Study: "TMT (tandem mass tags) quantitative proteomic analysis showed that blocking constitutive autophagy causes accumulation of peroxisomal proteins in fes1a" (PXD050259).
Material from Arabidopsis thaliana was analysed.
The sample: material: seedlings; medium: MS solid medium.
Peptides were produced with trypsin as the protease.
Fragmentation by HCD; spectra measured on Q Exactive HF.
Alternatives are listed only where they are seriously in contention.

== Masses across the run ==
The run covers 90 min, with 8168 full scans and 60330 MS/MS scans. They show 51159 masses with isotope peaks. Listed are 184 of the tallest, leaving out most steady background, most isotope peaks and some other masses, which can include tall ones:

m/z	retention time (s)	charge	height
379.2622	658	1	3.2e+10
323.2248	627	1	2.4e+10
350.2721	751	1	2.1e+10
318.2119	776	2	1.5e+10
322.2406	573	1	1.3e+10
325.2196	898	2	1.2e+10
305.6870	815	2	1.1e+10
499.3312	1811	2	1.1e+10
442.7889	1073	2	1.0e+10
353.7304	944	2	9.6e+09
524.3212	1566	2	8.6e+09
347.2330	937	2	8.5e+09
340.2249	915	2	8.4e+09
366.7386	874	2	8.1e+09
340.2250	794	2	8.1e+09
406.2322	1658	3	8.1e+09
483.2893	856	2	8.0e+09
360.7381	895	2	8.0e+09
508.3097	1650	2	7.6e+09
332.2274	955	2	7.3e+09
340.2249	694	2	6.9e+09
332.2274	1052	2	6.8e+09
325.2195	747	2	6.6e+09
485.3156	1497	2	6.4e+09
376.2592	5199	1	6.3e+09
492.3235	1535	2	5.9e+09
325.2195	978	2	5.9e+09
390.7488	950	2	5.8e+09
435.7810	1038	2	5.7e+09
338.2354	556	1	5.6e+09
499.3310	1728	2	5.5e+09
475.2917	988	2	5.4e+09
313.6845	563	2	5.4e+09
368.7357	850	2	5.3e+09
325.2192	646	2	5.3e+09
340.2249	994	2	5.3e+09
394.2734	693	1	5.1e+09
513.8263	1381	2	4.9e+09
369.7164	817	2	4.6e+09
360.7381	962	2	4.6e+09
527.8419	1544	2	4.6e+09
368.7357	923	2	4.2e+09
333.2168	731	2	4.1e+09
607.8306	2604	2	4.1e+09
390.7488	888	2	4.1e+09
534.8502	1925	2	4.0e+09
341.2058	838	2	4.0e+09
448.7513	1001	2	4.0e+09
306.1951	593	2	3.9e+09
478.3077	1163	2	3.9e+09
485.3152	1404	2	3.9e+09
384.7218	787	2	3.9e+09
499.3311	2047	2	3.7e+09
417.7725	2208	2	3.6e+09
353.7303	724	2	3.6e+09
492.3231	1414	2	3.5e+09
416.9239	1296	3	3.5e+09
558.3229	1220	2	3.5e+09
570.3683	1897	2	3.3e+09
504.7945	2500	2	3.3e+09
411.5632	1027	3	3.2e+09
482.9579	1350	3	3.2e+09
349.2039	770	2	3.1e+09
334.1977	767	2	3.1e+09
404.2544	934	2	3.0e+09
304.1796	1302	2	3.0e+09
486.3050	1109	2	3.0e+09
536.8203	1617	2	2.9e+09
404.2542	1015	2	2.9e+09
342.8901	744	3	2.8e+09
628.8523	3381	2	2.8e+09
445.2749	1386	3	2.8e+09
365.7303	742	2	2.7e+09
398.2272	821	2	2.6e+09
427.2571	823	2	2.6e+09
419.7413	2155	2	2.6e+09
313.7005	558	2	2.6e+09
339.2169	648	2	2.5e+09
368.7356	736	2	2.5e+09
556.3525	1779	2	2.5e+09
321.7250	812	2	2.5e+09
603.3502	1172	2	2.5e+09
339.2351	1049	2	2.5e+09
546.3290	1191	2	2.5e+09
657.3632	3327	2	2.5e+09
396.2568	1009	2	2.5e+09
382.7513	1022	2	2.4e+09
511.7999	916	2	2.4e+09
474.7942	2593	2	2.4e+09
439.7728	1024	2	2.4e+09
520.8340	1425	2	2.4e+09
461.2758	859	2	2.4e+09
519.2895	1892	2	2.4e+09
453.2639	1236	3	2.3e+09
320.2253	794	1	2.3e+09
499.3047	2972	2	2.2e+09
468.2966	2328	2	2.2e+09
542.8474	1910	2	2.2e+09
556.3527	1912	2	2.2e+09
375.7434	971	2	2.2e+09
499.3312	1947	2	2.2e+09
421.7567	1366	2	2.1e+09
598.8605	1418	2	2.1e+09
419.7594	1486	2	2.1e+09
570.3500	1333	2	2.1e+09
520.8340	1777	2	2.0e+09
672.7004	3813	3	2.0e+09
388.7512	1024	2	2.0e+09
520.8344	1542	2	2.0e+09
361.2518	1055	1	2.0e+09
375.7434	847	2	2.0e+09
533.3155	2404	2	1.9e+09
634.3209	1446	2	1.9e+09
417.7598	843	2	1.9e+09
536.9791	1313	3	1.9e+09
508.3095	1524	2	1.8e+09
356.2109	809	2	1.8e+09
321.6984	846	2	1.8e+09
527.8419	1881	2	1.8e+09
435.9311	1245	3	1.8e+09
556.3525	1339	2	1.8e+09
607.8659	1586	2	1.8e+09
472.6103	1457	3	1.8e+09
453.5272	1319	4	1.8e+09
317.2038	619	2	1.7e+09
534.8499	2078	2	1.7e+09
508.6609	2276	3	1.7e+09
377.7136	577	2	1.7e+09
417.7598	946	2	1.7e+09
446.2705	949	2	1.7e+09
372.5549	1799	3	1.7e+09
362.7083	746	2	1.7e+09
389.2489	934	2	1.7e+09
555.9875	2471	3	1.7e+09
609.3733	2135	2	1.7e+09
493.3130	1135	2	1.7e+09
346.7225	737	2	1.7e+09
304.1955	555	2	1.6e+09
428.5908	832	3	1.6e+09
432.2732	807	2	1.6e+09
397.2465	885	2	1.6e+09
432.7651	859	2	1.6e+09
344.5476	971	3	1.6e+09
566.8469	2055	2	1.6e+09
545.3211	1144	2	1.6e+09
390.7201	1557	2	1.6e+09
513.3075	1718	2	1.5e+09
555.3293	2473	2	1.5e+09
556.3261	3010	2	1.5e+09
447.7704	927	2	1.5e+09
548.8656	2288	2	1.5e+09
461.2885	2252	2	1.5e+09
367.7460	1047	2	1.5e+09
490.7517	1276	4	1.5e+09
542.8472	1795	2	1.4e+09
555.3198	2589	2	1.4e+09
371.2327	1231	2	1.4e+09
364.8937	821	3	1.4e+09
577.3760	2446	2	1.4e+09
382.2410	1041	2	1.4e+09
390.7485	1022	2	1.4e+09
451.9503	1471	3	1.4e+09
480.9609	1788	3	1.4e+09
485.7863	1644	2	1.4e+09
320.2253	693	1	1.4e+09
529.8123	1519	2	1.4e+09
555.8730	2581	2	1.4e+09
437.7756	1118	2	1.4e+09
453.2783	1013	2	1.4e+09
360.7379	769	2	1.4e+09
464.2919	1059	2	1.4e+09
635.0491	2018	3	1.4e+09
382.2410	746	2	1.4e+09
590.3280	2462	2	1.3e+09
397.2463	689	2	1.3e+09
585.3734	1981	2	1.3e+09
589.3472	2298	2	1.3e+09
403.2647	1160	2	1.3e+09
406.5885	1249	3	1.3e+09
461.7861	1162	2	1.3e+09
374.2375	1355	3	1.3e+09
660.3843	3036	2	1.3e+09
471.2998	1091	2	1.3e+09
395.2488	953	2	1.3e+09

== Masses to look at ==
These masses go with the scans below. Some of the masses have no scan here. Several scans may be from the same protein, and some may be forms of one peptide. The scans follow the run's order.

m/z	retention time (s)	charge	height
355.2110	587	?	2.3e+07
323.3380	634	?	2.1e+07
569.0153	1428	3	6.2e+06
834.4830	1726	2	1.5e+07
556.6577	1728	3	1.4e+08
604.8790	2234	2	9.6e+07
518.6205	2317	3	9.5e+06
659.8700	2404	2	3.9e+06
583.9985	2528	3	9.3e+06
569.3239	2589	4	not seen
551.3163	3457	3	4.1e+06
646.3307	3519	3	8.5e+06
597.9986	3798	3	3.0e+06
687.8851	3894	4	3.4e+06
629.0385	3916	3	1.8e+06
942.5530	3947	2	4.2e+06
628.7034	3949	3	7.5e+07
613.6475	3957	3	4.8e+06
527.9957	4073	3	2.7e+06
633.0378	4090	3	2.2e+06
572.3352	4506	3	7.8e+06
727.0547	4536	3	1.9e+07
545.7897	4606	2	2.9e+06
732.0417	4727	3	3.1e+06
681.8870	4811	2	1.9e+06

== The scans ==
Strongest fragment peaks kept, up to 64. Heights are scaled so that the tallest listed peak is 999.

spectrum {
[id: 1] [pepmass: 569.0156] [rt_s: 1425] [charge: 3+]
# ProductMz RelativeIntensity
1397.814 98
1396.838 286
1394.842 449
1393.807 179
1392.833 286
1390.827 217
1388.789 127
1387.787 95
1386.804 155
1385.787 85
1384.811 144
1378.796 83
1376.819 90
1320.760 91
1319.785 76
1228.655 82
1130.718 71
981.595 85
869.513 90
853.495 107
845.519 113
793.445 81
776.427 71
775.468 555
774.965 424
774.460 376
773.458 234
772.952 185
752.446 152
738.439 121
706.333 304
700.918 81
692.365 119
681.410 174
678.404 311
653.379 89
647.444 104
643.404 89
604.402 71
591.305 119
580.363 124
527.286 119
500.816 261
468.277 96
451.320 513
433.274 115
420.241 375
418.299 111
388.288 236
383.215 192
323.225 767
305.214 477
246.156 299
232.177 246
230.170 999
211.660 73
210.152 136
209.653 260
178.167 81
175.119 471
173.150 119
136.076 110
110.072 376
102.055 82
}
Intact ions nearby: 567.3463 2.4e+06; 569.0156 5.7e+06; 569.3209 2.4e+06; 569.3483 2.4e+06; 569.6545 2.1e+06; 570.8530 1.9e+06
Matched peaks: 451.320 is y_1, 580.363 is y_2, 681.410 is y_3, 752.446 is y_4, 853.495 is y_5, 643.404 is y_6++, 420.241 is b_1, 102.055 is imm(E), 305.214 is tag ion
Match: (+304.21)-DK(+304.21)TATEK(+304.21)
Est. probability: 0.90

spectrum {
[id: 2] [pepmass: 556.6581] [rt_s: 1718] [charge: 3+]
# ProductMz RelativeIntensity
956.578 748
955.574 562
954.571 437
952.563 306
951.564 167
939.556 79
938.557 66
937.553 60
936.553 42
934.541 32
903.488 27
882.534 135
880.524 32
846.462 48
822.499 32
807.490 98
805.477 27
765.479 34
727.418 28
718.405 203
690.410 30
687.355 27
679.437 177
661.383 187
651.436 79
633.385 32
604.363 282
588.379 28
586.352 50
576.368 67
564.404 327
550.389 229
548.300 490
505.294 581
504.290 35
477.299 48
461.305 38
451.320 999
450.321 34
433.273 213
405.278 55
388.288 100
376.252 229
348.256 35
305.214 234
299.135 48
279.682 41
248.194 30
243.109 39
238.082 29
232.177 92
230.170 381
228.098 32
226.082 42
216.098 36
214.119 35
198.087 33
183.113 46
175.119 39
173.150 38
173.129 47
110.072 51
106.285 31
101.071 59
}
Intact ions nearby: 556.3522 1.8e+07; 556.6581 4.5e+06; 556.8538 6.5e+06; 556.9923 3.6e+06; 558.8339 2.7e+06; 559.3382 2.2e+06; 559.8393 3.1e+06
Matched peaks: 451.320 is y_1, 550.389 is y_2, 651.436 is y_3, 765.479 is y_4, 822.499 is y_5, 376.252 is b_1, 505.294 is b_2, 604.363 is b_3, 718.405 is b_4, 846.462 is b_5, 903.488 is b_6, 805.477 is y_5-NH3, 586.352 is b_3-H2O, 348.256 is a_1, 477.299 is a_2, 576.368 is a_3, 690.410 is a_4, 101.071 is imm(Q), 305.214 is tag ion
Match: (+304.21)-AEVNQGNTVK(+304.21)
Est. probability: 0.99

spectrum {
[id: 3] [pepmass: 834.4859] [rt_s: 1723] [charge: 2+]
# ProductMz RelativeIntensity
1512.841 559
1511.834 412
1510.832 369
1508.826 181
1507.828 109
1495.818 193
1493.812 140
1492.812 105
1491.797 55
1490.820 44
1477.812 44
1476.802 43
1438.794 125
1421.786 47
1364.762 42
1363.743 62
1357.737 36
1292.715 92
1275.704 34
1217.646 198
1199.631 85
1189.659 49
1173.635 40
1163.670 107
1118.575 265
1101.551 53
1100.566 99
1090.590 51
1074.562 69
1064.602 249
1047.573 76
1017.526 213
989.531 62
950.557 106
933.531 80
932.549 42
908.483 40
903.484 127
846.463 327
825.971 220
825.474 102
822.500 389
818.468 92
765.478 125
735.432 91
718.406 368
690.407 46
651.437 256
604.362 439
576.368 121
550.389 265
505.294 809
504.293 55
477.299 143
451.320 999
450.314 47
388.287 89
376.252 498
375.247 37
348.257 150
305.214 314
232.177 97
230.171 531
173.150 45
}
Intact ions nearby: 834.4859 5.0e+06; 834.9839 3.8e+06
The same neutral mass as scan 2, in a different charge state and at about the same time. Shared peaks include that scan's b_4, b_5, b_6, y_1, y_2, y_3, y_4 and y_5.
Matched peaks: 451.320 is y_1, 550.389 is y_2, 651.437 is y_3, 765.478 is y_4, 822.500 is y_5, 950.557 is y_6, 1064.602 is y_7, 1163.670 is y_8, 1292.715 is y_9, 376.252 is b_1, 505.294 is b_2, 604.362 is b_3, 718.406 is b_4, 846.463 is b_5, 903.484 is b_6, 1017.526 is b_7, 1118.575 is b_8, 1217.646 is b_9, 932.549 is y_6-H2O, 933.531 is y_6-NH3, 1047.573 is y_7-NH3, 1100.566 is b_8-H2O, 1101.551 is b_8-NH3, 1199.631 is b_9-H2O, 348.257 is a_1, 477.299 is a_2, 576.368 is a_3, 690.407 is a_4, 818.468 is a_5, 989.531 is a_7, 825.474 is prec-H2O++, 825.971 is prec-NH3++, 305.214 is tag ion
Match: (+304.21)-AEVNQGNTVK(+304.21)
Est. probability: 0.99

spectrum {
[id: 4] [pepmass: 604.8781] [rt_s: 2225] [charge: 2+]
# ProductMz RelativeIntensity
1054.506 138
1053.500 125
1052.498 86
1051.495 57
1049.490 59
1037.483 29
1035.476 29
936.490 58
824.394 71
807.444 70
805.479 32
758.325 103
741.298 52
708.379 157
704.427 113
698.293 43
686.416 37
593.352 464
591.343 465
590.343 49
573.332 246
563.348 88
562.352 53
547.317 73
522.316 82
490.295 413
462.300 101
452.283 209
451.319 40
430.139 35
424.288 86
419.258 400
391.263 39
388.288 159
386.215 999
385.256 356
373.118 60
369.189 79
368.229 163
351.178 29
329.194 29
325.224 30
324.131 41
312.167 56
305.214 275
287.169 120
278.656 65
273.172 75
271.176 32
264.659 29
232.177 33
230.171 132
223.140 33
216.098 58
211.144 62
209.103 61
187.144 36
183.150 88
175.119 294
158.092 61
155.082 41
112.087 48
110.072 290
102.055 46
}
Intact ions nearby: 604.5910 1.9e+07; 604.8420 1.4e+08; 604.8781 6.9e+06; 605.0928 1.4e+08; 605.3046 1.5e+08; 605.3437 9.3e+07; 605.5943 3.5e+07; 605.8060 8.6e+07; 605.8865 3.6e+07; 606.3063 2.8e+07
Matched peaks: none made
Match: unknown
Several fragments fit a peptide of similar m/z: (+304.21)-NATLTNEK(+304.21)EVDAHPIR/4 at m/z 604.84, with 175.119 is y_1, 385.256 is y_3, 490.295 is b_2, 522.316 is y_4, 591.343 is b_3, 593.352 is y_5, 704.427 is b_4, 708.379 is y_6, 805.479 is b_5, 807.444 is y_7, 936.490 is y_8

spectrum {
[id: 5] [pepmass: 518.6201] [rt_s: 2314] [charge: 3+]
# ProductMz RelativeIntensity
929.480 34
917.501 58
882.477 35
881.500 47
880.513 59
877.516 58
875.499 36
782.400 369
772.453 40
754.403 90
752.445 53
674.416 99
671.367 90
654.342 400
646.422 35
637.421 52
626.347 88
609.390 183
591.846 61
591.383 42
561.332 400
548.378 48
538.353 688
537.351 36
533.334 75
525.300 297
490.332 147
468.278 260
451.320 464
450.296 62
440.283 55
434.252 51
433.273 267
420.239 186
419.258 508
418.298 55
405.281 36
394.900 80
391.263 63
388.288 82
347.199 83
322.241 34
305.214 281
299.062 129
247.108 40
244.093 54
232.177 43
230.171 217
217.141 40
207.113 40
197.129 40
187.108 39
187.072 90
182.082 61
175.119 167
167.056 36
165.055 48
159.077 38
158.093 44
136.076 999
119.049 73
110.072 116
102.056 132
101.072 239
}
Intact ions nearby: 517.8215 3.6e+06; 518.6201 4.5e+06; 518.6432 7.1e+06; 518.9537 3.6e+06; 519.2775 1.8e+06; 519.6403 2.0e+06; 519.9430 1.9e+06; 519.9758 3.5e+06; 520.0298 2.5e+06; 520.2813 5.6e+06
Matched peaks: 451.320 is y_1, 538.353 is y_2, 609.390 is y_3, 772.453 is y_4, 468.278 is b_1, 525.300 is b_2, 654.342 is b_3, 782.400 is b_4, 591.383 is y_3-H2O, 440.283 is a_1, 626.347 is a_3, 754.403 is a_4, 159.077 is internal-AS, 187.072 is internal-GE, 101.072 is imm(Q), 102.056 is imm(E), 136.076 is imm(Y), 305.214 is tag ion
Match: (+304.21)-YGEQYASK(+304.21)
Est. probability: 0.99
Another precursor seems to contribute: (+304.21)-QQLQDVSK(+304.21)/3 at m/z 518.64, with 561.332 is b_2, 637.421 is y_3, 674.416 is b_3, 752.445 is y_4, 917.501 is b_5

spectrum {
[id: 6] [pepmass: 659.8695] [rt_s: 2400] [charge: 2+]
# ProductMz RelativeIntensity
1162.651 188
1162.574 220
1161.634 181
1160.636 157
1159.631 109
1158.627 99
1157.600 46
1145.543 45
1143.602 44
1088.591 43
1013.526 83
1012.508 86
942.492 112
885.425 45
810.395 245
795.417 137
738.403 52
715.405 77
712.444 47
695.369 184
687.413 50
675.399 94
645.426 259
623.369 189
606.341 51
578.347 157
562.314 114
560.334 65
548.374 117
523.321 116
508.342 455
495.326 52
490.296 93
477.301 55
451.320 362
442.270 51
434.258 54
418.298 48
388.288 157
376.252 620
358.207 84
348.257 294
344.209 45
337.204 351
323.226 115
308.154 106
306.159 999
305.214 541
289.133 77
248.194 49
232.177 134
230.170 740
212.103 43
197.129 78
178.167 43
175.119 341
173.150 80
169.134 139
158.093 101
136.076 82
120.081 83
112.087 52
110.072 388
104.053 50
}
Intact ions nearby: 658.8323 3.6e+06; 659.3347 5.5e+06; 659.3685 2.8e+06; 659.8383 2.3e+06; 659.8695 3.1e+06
Matched peaks: 451.320 is y_1, 508.342 is y_2, 623.369 is y_3, 795.417 is y_5, 942.492 is y_6, 376.252 is b_1, 523.321 is b_2, 695.369 is b_4, 810.395 is b_5, 606.341 is y_3-NH3, 348.257 is a_1, 495.326 is a_2, 120.081 is imm(F), 305.214 is tag ion
Match: (+304.21)-AFGDDGK(+304.21) at M+1
Est. probability: 0.99

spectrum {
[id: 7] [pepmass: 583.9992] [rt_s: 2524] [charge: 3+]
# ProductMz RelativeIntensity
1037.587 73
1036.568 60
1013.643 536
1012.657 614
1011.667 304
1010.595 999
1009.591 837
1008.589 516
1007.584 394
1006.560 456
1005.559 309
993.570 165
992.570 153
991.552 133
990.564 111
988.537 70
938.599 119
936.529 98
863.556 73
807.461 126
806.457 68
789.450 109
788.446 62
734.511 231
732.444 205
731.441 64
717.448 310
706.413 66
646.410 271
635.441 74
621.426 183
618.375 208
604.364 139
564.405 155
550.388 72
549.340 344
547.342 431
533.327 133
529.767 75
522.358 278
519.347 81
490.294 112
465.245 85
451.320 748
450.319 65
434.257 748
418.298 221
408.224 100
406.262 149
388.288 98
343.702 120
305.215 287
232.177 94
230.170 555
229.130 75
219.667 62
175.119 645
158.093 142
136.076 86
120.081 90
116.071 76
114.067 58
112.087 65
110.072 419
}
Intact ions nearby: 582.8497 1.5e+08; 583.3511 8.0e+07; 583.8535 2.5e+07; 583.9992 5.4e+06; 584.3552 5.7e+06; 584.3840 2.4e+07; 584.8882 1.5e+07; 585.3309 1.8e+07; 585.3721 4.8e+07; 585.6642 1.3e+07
Matched peaks: 451.320 is y_1, 564.405 is y_2, 418.298 is b_1, 549.340 is b_2, 343.702 is b_3++, 408.224 is b_4++, 465.245 is b_5++, 529.767 is b_6++, 110.072 is imm(H), 305.215 is tag ion
Match: (+304.21)-LMHENEQLK(+304.21)
Est. probability: 0.99

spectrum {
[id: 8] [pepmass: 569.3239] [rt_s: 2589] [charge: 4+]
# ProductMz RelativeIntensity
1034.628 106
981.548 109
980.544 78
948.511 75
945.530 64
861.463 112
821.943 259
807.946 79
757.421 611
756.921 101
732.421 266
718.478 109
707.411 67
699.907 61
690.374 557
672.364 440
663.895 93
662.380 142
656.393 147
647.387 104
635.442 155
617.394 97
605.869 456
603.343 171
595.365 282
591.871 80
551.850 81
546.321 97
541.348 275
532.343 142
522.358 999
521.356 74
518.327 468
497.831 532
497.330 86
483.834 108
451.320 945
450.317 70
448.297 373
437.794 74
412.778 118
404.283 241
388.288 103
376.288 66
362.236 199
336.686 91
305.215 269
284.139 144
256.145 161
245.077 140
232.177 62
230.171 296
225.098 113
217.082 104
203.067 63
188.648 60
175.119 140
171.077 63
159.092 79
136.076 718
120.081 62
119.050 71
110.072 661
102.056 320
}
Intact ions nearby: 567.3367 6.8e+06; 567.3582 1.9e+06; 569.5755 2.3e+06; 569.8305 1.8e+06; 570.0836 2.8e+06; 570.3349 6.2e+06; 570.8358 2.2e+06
Matched peaks: 451.320 is y_1, 718.478 is y_4, 437.794 is y_5++, 551.850 is y_7++, 595.365 is y_8++, 663.895 is y_9++, 707.411 is y_10++, 404.283 is b_1, 518.327 is b_2, 617.394 is b_3, 732.421 is b_4, 861.463 is b_5, 376.288 is a_1, 102.056 is imm(E), 110.072 is imm(H), 305.215 is tag ion
Match: (+304.21)-VNVDESHSLDRPGLK(+304.21)
Est. probability: 0.99

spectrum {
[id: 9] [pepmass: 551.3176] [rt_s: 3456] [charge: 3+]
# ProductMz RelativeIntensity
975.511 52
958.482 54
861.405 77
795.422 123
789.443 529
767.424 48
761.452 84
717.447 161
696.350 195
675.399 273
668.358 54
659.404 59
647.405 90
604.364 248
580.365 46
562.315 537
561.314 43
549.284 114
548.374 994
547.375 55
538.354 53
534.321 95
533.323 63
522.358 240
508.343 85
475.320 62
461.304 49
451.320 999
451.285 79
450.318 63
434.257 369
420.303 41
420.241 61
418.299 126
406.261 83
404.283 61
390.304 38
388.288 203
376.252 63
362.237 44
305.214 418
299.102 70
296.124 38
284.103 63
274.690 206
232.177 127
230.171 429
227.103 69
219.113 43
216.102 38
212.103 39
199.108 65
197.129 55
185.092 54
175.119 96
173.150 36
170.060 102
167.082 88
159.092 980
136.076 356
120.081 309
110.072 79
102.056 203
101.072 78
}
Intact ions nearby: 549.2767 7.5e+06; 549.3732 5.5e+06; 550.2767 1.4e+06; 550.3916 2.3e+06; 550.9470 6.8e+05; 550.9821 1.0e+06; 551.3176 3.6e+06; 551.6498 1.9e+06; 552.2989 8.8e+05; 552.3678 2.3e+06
Matched peaks: 451.320 is y_1, 548.374 is y_2, 274.690 is y_2++, 434.257 is b_1, 562.315 is b_2, 675.399 is b_3, 789.443 is b_4, 659.404 is y_3-H2O, 406.261 is a_1, 534.321 is a_2, 647.405 is a_3, 761.452 is a_4, 199.108 is internal-EP-CO, 227.103 is internal-EP, 101.072 is imm(Q), 102.056 is imm(E), 159.092 is imm(W), 305.214 is tag ion
Match: (+304.21)-EQLNWEPK(+304.21)
Est. probability: 0.99

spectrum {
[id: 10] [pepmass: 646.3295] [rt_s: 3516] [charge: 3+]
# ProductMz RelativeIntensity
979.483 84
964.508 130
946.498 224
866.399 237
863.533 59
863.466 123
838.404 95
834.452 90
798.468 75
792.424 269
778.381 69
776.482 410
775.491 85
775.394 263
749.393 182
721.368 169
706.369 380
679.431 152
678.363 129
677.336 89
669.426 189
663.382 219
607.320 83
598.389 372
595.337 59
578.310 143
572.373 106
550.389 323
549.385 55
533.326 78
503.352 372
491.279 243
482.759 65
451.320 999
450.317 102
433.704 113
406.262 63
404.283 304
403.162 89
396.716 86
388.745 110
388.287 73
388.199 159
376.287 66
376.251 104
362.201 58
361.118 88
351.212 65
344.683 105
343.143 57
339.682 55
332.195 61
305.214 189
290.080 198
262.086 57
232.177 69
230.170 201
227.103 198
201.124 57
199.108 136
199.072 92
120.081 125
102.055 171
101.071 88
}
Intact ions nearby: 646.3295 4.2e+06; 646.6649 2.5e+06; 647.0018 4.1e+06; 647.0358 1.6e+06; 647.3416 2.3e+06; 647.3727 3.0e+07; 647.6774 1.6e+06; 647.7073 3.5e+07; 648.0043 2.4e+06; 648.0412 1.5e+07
Matched peaks: 451.320 is y_1, 598.389 is y_2, 669.426 is y_3, 798.468 is y_4, 376.251 is b_1, 491.279 is b_2, 578.310 is b_3, 706.369 is b_4, 866.399 is b_5, 979.483 is b_6, 838.404 is a_5, 361.118 is internal-C(+57.02)EA, 403.162 is internal-LC(+57.02)E, 101.071 is imm(Q), 102.055 is imm(E), 120.081 is imm(F), 305.214 is tag ion
Match: (+304.21)-ADSQC(+57.02)LC(+57.02)EAFK(+304.21)
Est. probability: 0.99

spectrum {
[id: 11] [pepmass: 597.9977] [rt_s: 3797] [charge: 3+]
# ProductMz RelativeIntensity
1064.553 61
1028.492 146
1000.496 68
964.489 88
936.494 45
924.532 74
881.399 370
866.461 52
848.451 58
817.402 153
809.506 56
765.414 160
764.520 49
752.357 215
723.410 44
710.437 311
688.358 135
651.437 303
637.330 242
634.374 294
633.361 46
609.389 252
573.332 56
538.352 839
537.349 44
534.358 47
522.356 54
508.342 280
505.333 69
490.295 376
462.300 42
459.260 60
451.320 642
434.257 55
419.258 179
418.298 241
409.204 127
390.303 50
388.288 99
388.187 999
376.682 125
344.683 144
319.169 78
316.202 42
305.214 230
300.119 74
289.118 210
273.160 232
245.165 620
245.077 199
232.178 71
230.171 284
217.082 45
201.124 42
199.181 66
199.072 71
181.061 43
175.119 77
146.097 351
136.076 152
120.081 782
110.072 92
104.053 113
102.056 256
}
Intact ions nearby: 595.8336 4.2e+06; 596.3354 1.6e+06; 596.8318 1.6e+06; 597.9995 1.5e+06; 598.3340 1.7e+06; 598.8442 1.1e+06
Matched peaks: 451.320 is y_1, 538.352 is y_2, 651.437 is y_3, 764.520 is y_4, 419.258 is b_1, 490.295 is b_2, 637.330 is b_3, 752.357 is b_4, 881.399 is b_5, 573.332 is b_3-CH4SO, 688.358 is b_4-CH4SO, 817.402 is b_5-CH4SO, 462.300 is a_2, 102.056 is imm(E), 104.053 is imm(M), 120.081 is imm(F), 305.214 is tag ion
Match: (+304.21)-NAM(+15.99)DEFLISK(+304.21)
Est. probability: 0.99

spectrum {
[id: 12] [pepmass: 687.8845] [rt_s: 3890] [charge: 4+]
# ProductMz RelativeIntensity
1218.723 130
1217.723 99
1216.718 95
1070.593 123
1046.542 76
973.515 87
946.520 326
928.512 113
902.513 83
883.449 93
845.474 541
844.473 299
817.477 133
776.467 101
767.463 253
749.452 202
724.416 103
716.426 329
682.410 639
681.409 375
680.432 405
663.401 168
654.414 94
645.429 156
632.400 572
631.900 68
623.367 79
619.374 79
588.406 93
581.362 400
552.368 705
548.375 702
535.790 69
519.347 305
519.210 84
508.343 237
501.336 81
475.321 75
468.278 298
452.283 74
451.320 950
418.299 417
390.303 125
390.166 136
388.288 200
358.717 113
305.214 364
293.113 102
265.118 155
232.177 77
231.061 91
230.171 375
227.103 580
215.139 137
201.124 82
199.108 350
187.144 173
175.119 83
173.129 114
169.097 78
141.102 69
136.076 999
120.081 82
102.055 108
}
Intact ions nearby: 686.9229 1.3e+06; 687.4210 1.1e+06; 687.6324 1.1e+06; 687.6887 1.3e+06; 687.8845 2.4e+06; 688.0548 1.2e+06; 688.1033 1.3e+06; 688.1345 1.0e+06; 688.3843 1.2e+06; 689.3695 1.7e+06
Matched peaks: 451.320 is y_1, 548.375 is y_2, 663.401 is y_3, 632.400 is y_6++, 468.278 is b_1, 581.362 is b_2, 680.432 is b_3, 767.463 is b_4, 749.452 is b_4-H2O, 619.374 is internal-AK(+304.21)D, 716.426 is internal-PAK(+304.21)D, 136.076 is imm(Y), 305.214 is tag ion
Match: (+304.21)-YIVSIDDDC(+57.02)VPAK(+304.21)DPK(+304.21) at M+1
Est. probability: 0.99

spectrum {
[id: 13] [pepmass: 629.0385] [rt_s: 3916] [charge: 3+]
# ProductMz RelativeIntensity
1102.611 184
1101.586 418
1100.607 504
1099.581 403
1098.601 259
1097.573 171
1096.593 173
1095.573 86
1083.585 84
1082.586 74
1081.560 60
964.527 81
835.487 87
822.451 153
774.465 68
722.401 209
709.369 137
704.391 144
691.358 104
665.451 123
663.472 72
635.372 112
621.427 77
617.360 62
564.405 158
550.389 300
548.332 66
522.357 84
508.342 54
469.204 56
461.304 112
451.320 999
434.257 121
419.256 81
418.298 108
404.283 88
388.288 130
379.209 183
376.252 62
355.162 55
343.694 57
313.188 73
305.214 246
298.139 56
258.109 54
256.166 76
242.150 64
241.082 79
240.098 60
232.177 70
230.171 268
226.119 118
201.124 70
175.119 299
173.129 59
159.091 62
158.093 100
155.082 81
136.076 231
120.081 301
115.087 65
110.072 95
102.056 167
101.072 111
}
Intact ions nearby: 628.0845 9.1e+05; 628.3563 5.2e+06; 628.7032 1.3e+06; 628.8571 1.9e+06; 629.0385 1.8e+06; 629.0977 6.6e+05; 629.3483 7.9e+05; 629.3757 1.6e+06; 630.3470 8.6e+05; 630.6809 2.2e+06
Matched peaks: 451.320 is y_1, 550.389 is y_2, 663.472 is y_3, 461.304 is b_2, 548.332 is b_3, 635.372 is b_4, 722.401 is b_5, 835.487 is b_6, 964.527 is b_7, 617.360 is b_4-H2O, 704.391 is b_5-H2O, 101.072 is imm(Q), 102.056 is imm(E), 305.214 is tag ion
Match: (+304.21)-GVSSSLEEQLVK(+304.21) at M+1
Est. probability: 0.98

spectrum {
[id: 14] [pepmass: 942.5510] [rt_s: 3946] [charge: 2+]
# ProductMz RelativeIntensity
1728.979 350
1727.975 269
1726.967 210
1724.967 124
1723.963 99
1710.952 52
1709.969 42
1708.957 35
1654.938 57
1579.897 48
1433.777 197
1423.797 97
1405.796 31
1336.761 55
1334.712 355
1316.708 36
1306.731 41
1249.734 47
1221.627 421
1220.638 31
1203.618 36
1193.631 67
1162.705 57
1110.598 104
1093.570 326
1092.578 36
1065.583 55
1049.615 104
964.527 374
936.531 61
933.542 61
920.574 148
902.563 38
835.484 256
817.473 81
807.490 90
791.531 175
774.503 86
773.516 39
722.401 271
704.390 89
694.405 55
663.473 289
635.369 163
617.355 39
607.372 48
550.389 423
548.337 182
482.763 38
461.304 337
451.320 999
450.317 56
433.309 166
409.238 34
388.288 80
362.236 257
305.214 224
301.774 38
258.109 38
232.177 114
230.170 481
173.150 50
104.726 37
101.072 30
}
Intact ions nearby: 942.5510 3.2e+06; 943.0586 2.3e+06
Matched peaks: 451.320 is y_1, 550.389 is y_2, 663.473 is y_3, 791.531 is y_4, 920.574 is y_5, 1049.615 is y_6, 1162.705 is y_7, 1249.734 is y_8, 1336.761 is y_9, 1423.797 is y_10, 362.236 is b_1, 461.304 is b_2, 548.337 is b_3, 635.369 is b_4, 722.401 is b_5, 835.484 is b_6, 964.527 is b_7, 1093.570 is b_8, 1221.627 is b_9, 1334.712 is b_10, 1433.777 is b_11, 773.516 is y_4-H2O, 774.503 is y_4-NH3, 902.563 is y_5-H2O, 1405.796 is y_10-H2O, 617.355 is b_4-H2O, 704.390 is b_5-H2O, 817.473 is b_6-H2O, 1203.618 is b_9-H2O, 1316.708 is b_10-H2O, 433.309 is a_2, 607.372 is a_4, 694.405 is a_5, 807.490 is a_6, 936.531 is a_7, 1193.631 is a_9, 933.542 is prec-H2O++, 258.109 is internal-EQ, 101.072 is imm(Q), 305.214 is tag ion
Match: (+304.21)-GVSSSLEEQLVK(+304.21)
Est. probability: 0.99

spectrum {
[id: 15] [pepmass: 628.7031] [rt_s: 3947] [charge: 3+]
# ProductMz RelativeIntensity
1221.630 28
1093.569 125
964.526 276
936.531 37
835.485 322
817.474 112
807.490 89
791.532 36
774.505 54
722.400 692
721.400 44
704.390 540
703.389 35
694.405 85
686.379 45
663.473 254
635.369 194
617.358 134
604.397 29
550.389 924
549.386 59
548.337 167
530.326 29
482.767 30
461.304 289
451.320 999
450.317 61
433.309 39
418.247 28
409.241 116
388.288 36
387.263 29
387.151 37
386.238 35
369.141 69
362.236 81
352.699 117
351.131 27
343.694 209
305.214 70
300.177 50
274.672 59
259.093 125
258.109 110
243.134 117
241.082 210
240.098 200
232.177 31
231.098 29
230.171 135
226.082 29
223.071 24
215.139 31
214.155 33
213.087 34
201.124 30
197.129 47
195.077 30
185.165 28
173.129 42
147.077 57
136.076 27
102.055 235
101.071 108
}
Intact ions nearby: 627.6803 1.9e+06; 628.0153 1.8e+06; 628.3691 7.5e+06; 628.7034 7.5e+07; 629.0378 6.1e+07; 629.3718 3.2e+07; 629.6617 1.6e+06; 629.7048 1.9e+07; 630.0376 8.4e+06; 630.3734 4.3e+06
Same neutral mass as scan 14, at another charge and at about the same time. Recurring here: that scan's b_6, b_7, b_8, b_9, y_1, y_2, y_3 and y_4.
Matched peaks: 451.320 is y_1, 550.389 is y_2, 663.473 is y_3, 791.532 is y_4, 362.236 is b_1, 461.304 is b_2, 548.337 is b_3, 635.369 is b_4, 722.400 is b_5, 835.485 is b_6, 964.526 is b_7, 1093.569 is b_8, 1221.630 is b_9, 774.505 is y_4-NH3, 530.326 is b_3-H2O, 617.358 is b_4-H2O, 704.390 is b_5-H2O, 817.474 is b_6-H2O, 433.309 is a_2, 694.405 is a_5, 807.490 is a_6, 936.531 is a_7, 173.129 is internal-SL-CO, 201.124 is internal-SL, 215.139 is internal-LE-CO, 231.098 is internal-EE-CO, 240.098 is internal-EQ-H2O, 241.082 is internal-EE-H2O, 243.134 is internal-LE, 258.109 is internal-EQ, 259.093 is internal-EE, 369.141 is internal-EEQ-H2O, 387.151 is internal-EEQ, 101.071 is imm(Q), 102.055 is imm(E), 305.214 is tag ion
Match: (+304.21)-GVSSSLEEQLVK(+304.21)
Est. probability: 0.99

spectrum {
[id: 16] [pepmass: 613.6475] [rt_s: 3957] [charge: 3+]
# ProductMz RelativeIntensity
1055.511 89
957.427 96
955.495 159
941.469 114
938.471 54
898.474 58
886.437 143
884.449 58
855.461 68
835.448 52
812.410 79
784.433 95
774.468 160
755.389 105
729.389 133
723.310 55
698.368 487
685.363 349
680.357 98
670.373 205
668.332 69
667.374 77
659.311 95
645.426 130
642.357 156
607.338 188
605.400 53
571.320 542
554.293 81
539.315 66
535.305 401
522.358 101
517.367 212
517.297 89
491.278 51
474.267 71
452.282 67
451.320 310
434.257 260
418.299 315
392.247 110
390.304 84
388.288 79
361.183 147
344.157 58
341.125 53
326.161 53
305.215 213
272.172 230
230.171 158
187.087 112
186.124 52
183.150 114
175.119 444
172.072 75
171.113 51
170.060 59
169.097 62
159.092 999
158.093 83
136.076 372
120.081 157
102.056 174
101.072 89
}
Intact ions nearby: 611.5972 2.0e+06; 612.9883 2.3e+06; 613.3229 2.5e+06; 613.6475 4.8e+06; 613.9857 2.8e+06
Matched peaks: 175.119 is y_1, 361.183 is y_3, 474.267 is y_4, 571.320 is y_5, 685.363 is y_6, 784.433 is y_7, 898.474 is y_8, 955.495 is y_9, 434.257 is b_1, 535.305 is b_2, 698.368 is b_3, 884.449 is b_4, 941.469 is b_5, 1055.511 is b_6, 158.093 is y_1-NH3, 344.157 is y_3-NH3, 554.293 is y_5-NH3, 668.332 is y_6-NH3, 938.471 is y_9-NH3, 517.297 is b_2-H2O, 680.357 is b_3-H2O, 670.373 is a_3, 171.113 is internal-IG, 172.072 is internal-GN, 102.056 is imm(E), 136.076 is imm(Y), 159.092 is imm(W), 305.215 is tag ion
Match: (+304.21)-ETYWGNVNPIGER
Est. probability: 0.99
Another precursor seems to contribute: (+304.21)-STNLDSWSPEQLR/3 at m/z 612.99, with 607.338 is b_3, 642.357 is y_5, 729.389 is y_6, 835.448 is b_5

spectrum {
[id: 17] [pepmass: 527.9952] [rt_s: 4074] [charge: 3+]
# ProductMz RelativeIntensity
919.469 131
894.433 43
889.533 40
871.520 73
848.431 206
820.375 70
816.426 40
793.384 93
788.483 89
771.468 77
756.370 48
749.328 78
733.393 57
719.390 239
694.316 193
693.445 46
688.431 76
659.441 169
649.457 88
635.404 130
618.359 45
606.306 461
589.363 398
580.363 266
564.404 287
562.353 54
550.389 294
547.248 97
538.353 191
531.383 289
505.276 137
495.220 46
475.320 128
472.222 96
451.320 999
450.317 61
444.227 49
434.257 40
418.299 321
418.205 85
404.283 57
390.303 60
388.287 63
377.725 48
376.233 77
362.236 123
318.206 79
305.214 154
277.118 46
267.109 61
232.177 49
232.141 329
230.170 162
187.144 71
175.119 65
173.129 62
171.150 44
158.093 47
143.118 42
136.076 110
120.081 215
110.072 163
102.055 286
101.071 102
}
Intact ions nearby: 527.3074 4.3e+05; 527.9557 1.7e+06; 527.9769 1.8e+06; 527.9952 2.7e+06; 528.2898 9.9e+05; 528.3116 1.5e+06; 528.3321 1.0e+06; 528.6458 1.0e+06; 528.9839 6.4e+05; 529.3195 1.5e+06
Matched peaks: 451.320 is y_1, 580.363 is y_2, 693.445 is y_3, 418.299 is b_1, 531.383 is b_2, 659.441 is b_3, 788.483 is b_4, 889.533 is b_5, 562.353 is y_2-H2O, 871.520 is b_5-H2O, 390.303 is a_1, 101.071 is imm(Q), 102.055 is imm(E), 305.214 is tag ion
Match: (+304.21)-LLQETIEK(+304.21)
Est. probability: 0.99

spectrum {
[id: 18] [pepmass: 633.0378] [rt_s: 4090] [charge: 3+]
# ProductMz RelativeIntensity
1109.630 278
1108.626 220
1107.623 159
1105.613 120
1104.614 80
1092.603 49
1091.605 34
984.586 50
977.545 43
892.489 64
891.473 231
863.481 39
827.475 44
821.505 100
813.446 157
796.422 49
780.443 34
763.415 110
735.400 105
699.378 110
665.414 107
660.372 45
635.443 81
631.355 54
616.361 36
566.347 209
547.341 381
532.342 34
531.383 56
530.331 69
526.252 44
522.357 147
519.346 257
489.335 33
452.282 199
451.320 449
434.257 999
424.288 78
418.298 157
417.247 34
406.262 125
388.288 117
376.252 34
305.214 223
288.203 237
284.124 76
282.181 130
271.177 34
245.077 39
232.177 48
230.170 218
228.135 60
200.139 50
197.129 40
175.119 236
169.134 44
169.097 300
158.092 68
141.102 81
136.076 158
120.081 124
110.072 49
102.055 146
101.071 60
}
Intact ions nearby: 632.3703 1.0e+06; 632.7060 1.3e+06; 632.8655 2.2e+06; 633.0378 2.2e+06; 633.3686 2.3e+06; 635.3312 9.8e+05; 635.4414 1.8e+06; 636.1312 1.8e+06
Matched peaks: 451.320 is y_1, 566.347 is y_2, 665.414 is y_3, 418.298 is b_1, 519.346 is b_2, 763.415 is b_4, 891.473 is b_5, 616.361 is b_3-H2O, 863.481 is a_5, 101.071 is imm(Q), 102.055 is imm(E), 305.214 is tag ion
Match: (+304.21)-LTDEQINLVDK(+304.21) at M+1
Est. probability: 0.98

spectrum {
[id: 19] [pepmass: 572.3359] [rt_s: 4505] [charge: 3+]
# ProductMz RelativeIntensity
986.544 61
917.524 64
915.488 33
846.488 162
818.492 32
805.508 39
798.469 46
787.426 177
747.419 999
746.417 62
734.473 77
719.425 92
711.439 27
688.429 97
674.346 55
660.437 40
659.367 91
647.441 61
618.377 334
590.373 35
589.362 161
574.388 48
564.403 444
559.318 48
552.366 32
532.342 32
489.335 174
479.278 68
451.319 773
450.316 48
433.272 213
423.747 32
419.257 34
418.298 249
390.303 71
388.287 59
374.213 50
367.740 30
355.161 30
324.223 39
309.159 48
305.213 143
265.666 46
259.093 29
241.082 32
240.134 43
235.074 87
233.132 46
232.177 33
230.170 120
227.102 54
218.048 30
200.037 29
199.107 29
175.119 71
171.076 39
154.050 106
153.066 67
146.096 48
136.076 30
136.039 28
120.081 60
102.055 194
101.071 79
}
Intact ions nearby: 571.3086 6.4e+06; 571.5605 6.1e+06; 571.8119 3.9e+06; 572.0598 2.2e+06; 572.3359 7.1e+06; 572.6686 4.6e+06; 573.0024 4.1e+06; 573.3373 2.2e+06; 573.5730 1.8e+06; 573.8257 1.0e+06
Matched peaks: 451.319 is y_1, 564.403 is y_2, 711.439 is y_3, 798.469 is y_4, 418.298 is b_1, 489.335 is b_2, 618.377 is b_3, 747.419 is b_4, 846.488 is b_5, 917.524 is b_6, 647.441 is y_3-CH4SO, 734.473 is y_4-CH4SO, 805.508 is y_5-CH4SO, 986.544 is b_7-H2O, 390.303 is a_1, 719.425 is a_4, 818.492 is a_5, 235.074 is internal-SM(+15.99), 241.082 is internal-EE-H2O, 259.093 is internal-EE, 102.055 is imm(E), 305.213 is tag ion
Match: (+304.21)-IAEEVASM(+15.99)LK(+304.21)
Est. probability: 0.99
Another precursor seems to contribute: (+304.21)-GGIGVIQIDEAALR/3 at m/z 572.67, with 175.119 is y_1, 419.257 is b_2, 532.342 is b_3, 559.318 is y_5, 589.362 is b_4, 674.346 is y_6, 688.429 is b_5, 787.426 is y_7, 915.488 is y_8

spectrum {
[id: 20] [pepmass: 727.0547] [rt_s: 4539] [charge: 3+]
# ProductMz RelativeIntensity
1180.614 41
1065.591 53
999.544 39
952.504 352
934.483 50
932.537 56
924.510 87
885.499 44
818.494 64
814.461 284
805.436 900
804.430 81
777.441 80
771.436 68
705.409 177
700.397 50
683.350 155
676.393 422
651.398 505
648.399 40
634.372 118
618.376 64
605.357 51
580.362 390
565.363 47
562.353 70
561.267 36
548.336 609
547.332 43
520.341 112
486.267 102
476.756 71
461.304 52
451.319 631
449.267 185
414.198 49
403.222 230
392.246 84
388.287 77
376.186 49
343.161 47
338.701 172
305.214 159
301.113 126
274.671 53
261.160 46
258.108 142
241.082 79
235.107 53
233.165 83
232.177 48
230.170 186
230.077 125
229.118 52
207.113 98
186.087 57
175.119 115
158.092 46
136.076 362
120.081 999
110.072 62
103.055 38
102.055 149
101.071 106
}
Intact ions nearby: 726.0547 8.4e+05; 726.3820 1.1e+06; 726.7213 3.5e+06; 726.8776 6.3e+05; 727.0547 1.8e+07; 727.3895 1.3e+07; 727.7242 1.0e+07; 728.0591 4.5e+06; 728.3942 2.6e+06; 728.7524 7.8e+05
Matched peaks: 451.319 is y_1, 580.362 is y_2, 651.398 is y_3, 814.461 is y_4, 885.499 is y_5, 999.544 is y_6, 392.246 is b_1, 449.267 is b_2, 548.336 is b_3, 676.393 is b_4, 805.436 is b_5, 952.504 is b_6, 1065.591 is b_7, 1180.614 is b_8, 562.353 is y_2-H2O, 634.372 is y_3-NH3, 520.341 is a_3, 648.399 is a_4, 777.441 is a_5, 924.510 is a_6, 158.092 is internal-NA-CO, 186.087 is internal-NA, 207.113 is internal-AY-CO, 229.118 is internal-ID, 230.077 is internal-DN, 233.165 is internal-FI-CO, 235.107 is internal-AY, 258.108 is internal-QE, 261.160 is internal-FI, 301.113 is internal-DNA, 343.161 is internal-IDN, 376.186 is internal-FID, 414.198 is internal-GVQE, 101.071 is imm(Q), 102.055 is imm(E), 120.081 is imm(F), 136.076 is imm(Y), 305.214 is tag ion
Match: (+304.21)-SGVQEFIDNAYAEK(+304.21)
Est. probability: 0.99

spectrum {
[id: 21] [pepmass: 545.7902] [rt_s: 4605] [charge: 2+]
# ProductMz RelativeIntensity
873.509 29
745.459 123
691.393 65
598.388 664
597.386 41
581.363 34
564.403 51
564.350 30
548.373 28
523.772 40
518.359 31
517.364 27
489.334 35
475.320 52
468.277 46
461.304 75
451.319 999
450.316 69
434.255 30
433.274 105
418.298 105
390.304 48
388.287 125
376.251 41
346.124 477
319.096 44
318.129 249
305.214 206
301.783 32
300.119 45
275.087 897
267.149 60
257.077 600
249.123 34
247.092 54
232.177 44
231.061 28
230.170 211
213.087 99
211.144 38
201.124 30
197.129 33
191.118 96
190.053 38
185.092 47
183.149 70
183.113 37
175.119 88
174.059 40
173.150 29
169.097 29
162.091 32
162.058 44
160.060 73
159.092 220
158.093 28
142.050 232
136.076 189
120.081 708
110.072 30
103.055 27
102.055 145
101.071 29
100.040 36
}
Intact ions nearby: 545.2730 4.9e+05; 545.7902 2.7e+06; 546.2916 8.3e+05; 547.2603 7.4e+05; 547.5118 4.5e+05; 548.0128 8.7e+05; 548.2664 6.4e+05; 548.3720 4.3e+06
Matched peaks: none made
Match: not identified

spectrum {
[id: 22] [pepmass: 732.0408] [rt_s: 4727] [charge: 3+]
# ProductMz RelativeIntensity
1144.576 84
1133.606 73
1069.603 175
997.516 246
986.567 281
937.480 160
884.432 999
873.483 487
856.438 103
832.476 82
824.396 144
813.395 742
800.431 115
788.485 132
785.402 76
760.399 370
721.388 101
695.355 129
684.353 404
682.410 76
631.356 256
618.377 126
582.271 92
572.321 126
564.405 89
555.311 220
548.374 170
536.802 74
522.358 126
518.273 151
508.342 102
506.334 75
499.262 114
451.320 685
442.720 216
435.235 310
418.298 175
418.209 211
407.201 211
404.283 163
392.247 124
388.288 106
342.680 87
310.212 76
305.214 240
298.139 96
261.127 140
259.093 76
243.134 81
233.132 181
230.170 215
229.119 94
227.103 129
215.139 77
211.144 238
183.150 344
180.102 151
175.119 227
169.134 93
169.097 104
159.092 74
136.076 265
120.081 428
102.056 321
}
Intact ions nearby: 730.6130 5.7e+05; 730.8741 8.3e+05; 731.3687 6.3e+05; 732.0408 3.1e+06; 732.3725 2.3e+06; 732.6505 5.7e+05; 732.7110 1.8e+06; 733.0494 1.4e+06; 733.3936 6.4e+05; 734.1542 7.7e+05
Matched peaks: 175.119 is y_1, 435.235 is y_3, 582.271 is y_4, 695.355 is y_5, 824.396 is y_6, 937.480 is y_7, 392.247 is b_1, 555.311 is b_2, 684.353 is b_3, 813.395 is b_4, 884.432 is b_5, 997.516 is b_6, 418.209 is y_3-NH3, 518.273 is y_4-CH4SO, 631.356 is y_5-CH4SO, 760.399 is y_6-CH4SO, 873.483 is y_7-CH4SO, 986.567 is y_8-CH4SO, 1133.606 is y_9-CH4SO, 785.402 is a_4, 856.438 is a_5, 102.056 is imm(E), 136.076 is imm(Y), 305.214 is tag ion
Match: (+304.21)-SYEEALM(+15.99)ILELM(+15.99)PYR
Est. probability: 0.99

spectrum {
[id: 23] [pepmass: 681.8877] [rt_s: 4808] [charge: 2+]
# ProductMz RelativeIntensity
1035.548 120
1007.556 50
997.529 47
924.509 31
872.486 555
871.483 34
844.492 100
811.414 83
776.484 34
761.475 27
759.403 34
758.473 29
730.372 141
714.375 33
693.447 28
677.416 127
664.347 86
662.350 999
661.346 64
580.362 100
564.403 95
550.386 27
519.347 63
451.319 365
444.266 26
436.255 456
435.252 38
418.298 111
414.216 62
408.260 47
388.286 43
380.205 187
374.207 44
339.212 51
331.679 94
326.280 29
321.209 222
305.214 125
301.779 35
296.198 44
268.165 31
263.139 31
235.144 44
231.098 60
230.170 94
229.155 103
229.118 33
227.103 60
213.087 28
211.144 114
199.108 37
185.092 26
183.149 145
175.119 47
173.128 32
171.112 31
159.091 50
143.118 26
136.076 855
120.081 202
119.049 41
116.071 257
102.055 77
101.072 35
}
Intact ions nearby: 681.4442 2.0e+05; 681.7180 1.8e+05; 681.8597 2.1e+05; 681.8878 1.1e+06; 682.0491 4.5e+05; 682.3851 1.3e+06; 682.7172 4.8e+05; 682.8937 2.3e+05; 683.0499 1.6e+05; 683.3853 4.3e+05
Matched peaks: 116.071 is y_1, 229.155 is y_2, 436.255 is b_1, 662.350 is b_3, 759.403 is b_4, 872.486 is b_5, 1035.548 is b_6, 211.144 is y_2-H2O, 408.260 is a_1, 844.492 is a_5, 1007.556 is a_6, 199.108 is internal-PE-CO, 227.103 is internal-PE, 235.144 is internal-YV-CO, 263.139 is internal-YV, 374.207 is internal-PLY, 102.055 is imm(E), 136.076 is imm(Y), 305.214 is tag ion
Match: (+304.21)-MPEPLYVLP
Est. probability: 0.99

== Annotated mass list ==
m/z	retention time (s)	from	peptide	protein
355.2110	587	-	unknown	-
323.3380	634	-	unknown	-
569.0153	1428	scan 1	(+304.21)-DK(+304.21)TATEK(+304.21)	GC5
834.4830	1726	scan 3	(+304.21)-AEVNQGNTVK(+304.21)	rpl22
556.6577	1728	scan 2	(+304.21)-AEVNQGNTVK(+304.21)	rpl22
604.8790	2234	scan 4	unknown	-
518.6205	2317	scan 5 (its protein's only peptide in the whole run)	(+304.21)-YGEQYASK(+304.21)	SEC23D (rests on one peptide)
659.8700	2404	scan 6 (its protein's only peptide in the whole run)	(+304.21)-AFGDDGK(+304.21) at M+1	PAHX (rests on one peptide)
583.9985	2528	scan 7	(+304.21)-LMHENEQLK(+304.21)	GC5
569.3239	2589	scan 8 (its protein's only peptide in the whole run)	(+304.21)-VNVDESHSLDRPGLK(+304.21)	At4g01130 (rests on one peptide)
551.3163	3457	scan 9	(+304.21)-EQLNWEPK(+304.21)	UXS1
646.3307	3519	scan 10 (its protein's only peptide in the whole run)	(+304.21)-ADSQC(+57.02)LC(+57.02)EAFK(+304.21)	LTPG31 (rests on one peptide)
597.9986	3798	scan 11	(+304.21)-NAM(+15.99)DEFLISK(+304.21)	At5g45170 (Q6NMA9)
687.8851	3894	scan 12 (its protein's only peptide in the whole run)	(+304.21)-YIVSIDDDC(+57.02)VPAK(+304.21)DPK(+304.21) at M+1	RGP5 (rests on one peptide)
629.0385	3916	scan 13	(+304.21)-GVSSSLEEQLVK(+304.21) at M+1	At5g45170 (Q6NMA9)
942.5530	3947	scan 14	(+304.21)-GVSSSLEEQLVK(+304.21)	At5g45170 (Q6NMA9)
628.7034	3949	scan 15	(+304.21)-GVSSSLEEQLVK(+304.21)	At5g45170 (Q6NMA9)
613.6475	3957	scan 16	(+304.21)-ETYWGNVNPIGER	UXS1
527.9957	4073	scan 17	(+304.21)-LLQETIEK(+304.21)	GC5
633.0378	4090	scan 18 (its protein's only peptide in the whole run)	(+304.21)-LTDEQINLVDK(+304.21) at M+1	MAIL1 (rests on one peptide)
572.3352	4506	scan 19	(+304.21)-IAEEVASM(+15.99)LK(+304.21)	At5g45170 (Q6NMA9)
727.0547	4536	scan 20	(+304.21)-SGVQEFIDNAYAEK(+304.21)	At5g45170 (Q6NMA9)
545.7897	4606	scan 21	unknown	-
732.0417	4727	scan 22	(+304.21)-SYEEALM(+15.99)ILELM(+15.99)PYR	rpl22
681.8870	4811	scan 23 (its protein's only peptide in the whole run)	(+304.21)-MPEPLYVLP	PAHX (rests on one peptide)

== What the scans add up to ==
- Scans 1, 7 and 17: 3 peptides of Golgin candidate 5 (GC5, Q0WVL7). These scans cover residues 373-381 and 500-514 of its 956 residues.
- Scans 2, 3 and 22: 2 peptides of Large ribosomal subunit protein uL22c (rpl22, P56795). These scans cover residues 38-52 and 84-93 of its 160 residues.
- Scans 6 and 23: 2 peptides of Phytanoyl-CoA dioxygenase (PAHX, Q9ZVF6). These scans cover residues 82-88 and 275-283 of its 283 residues.
- Scans 9 and 16: 2 peptides of UDP-glucuronic acid decarboxylase 1 (UXS1, Q8VZC0). These scans cover residues 247-259 and 401-408 of its 435 residues.
- Scans 11, 13, 14, 15, 19 and 20: 4 peptides of At5g45170 (At5g45170, Q6NMA9). These scans cover residues 165-174, 180-193, 246-257 and 270-279 of its 372 residues.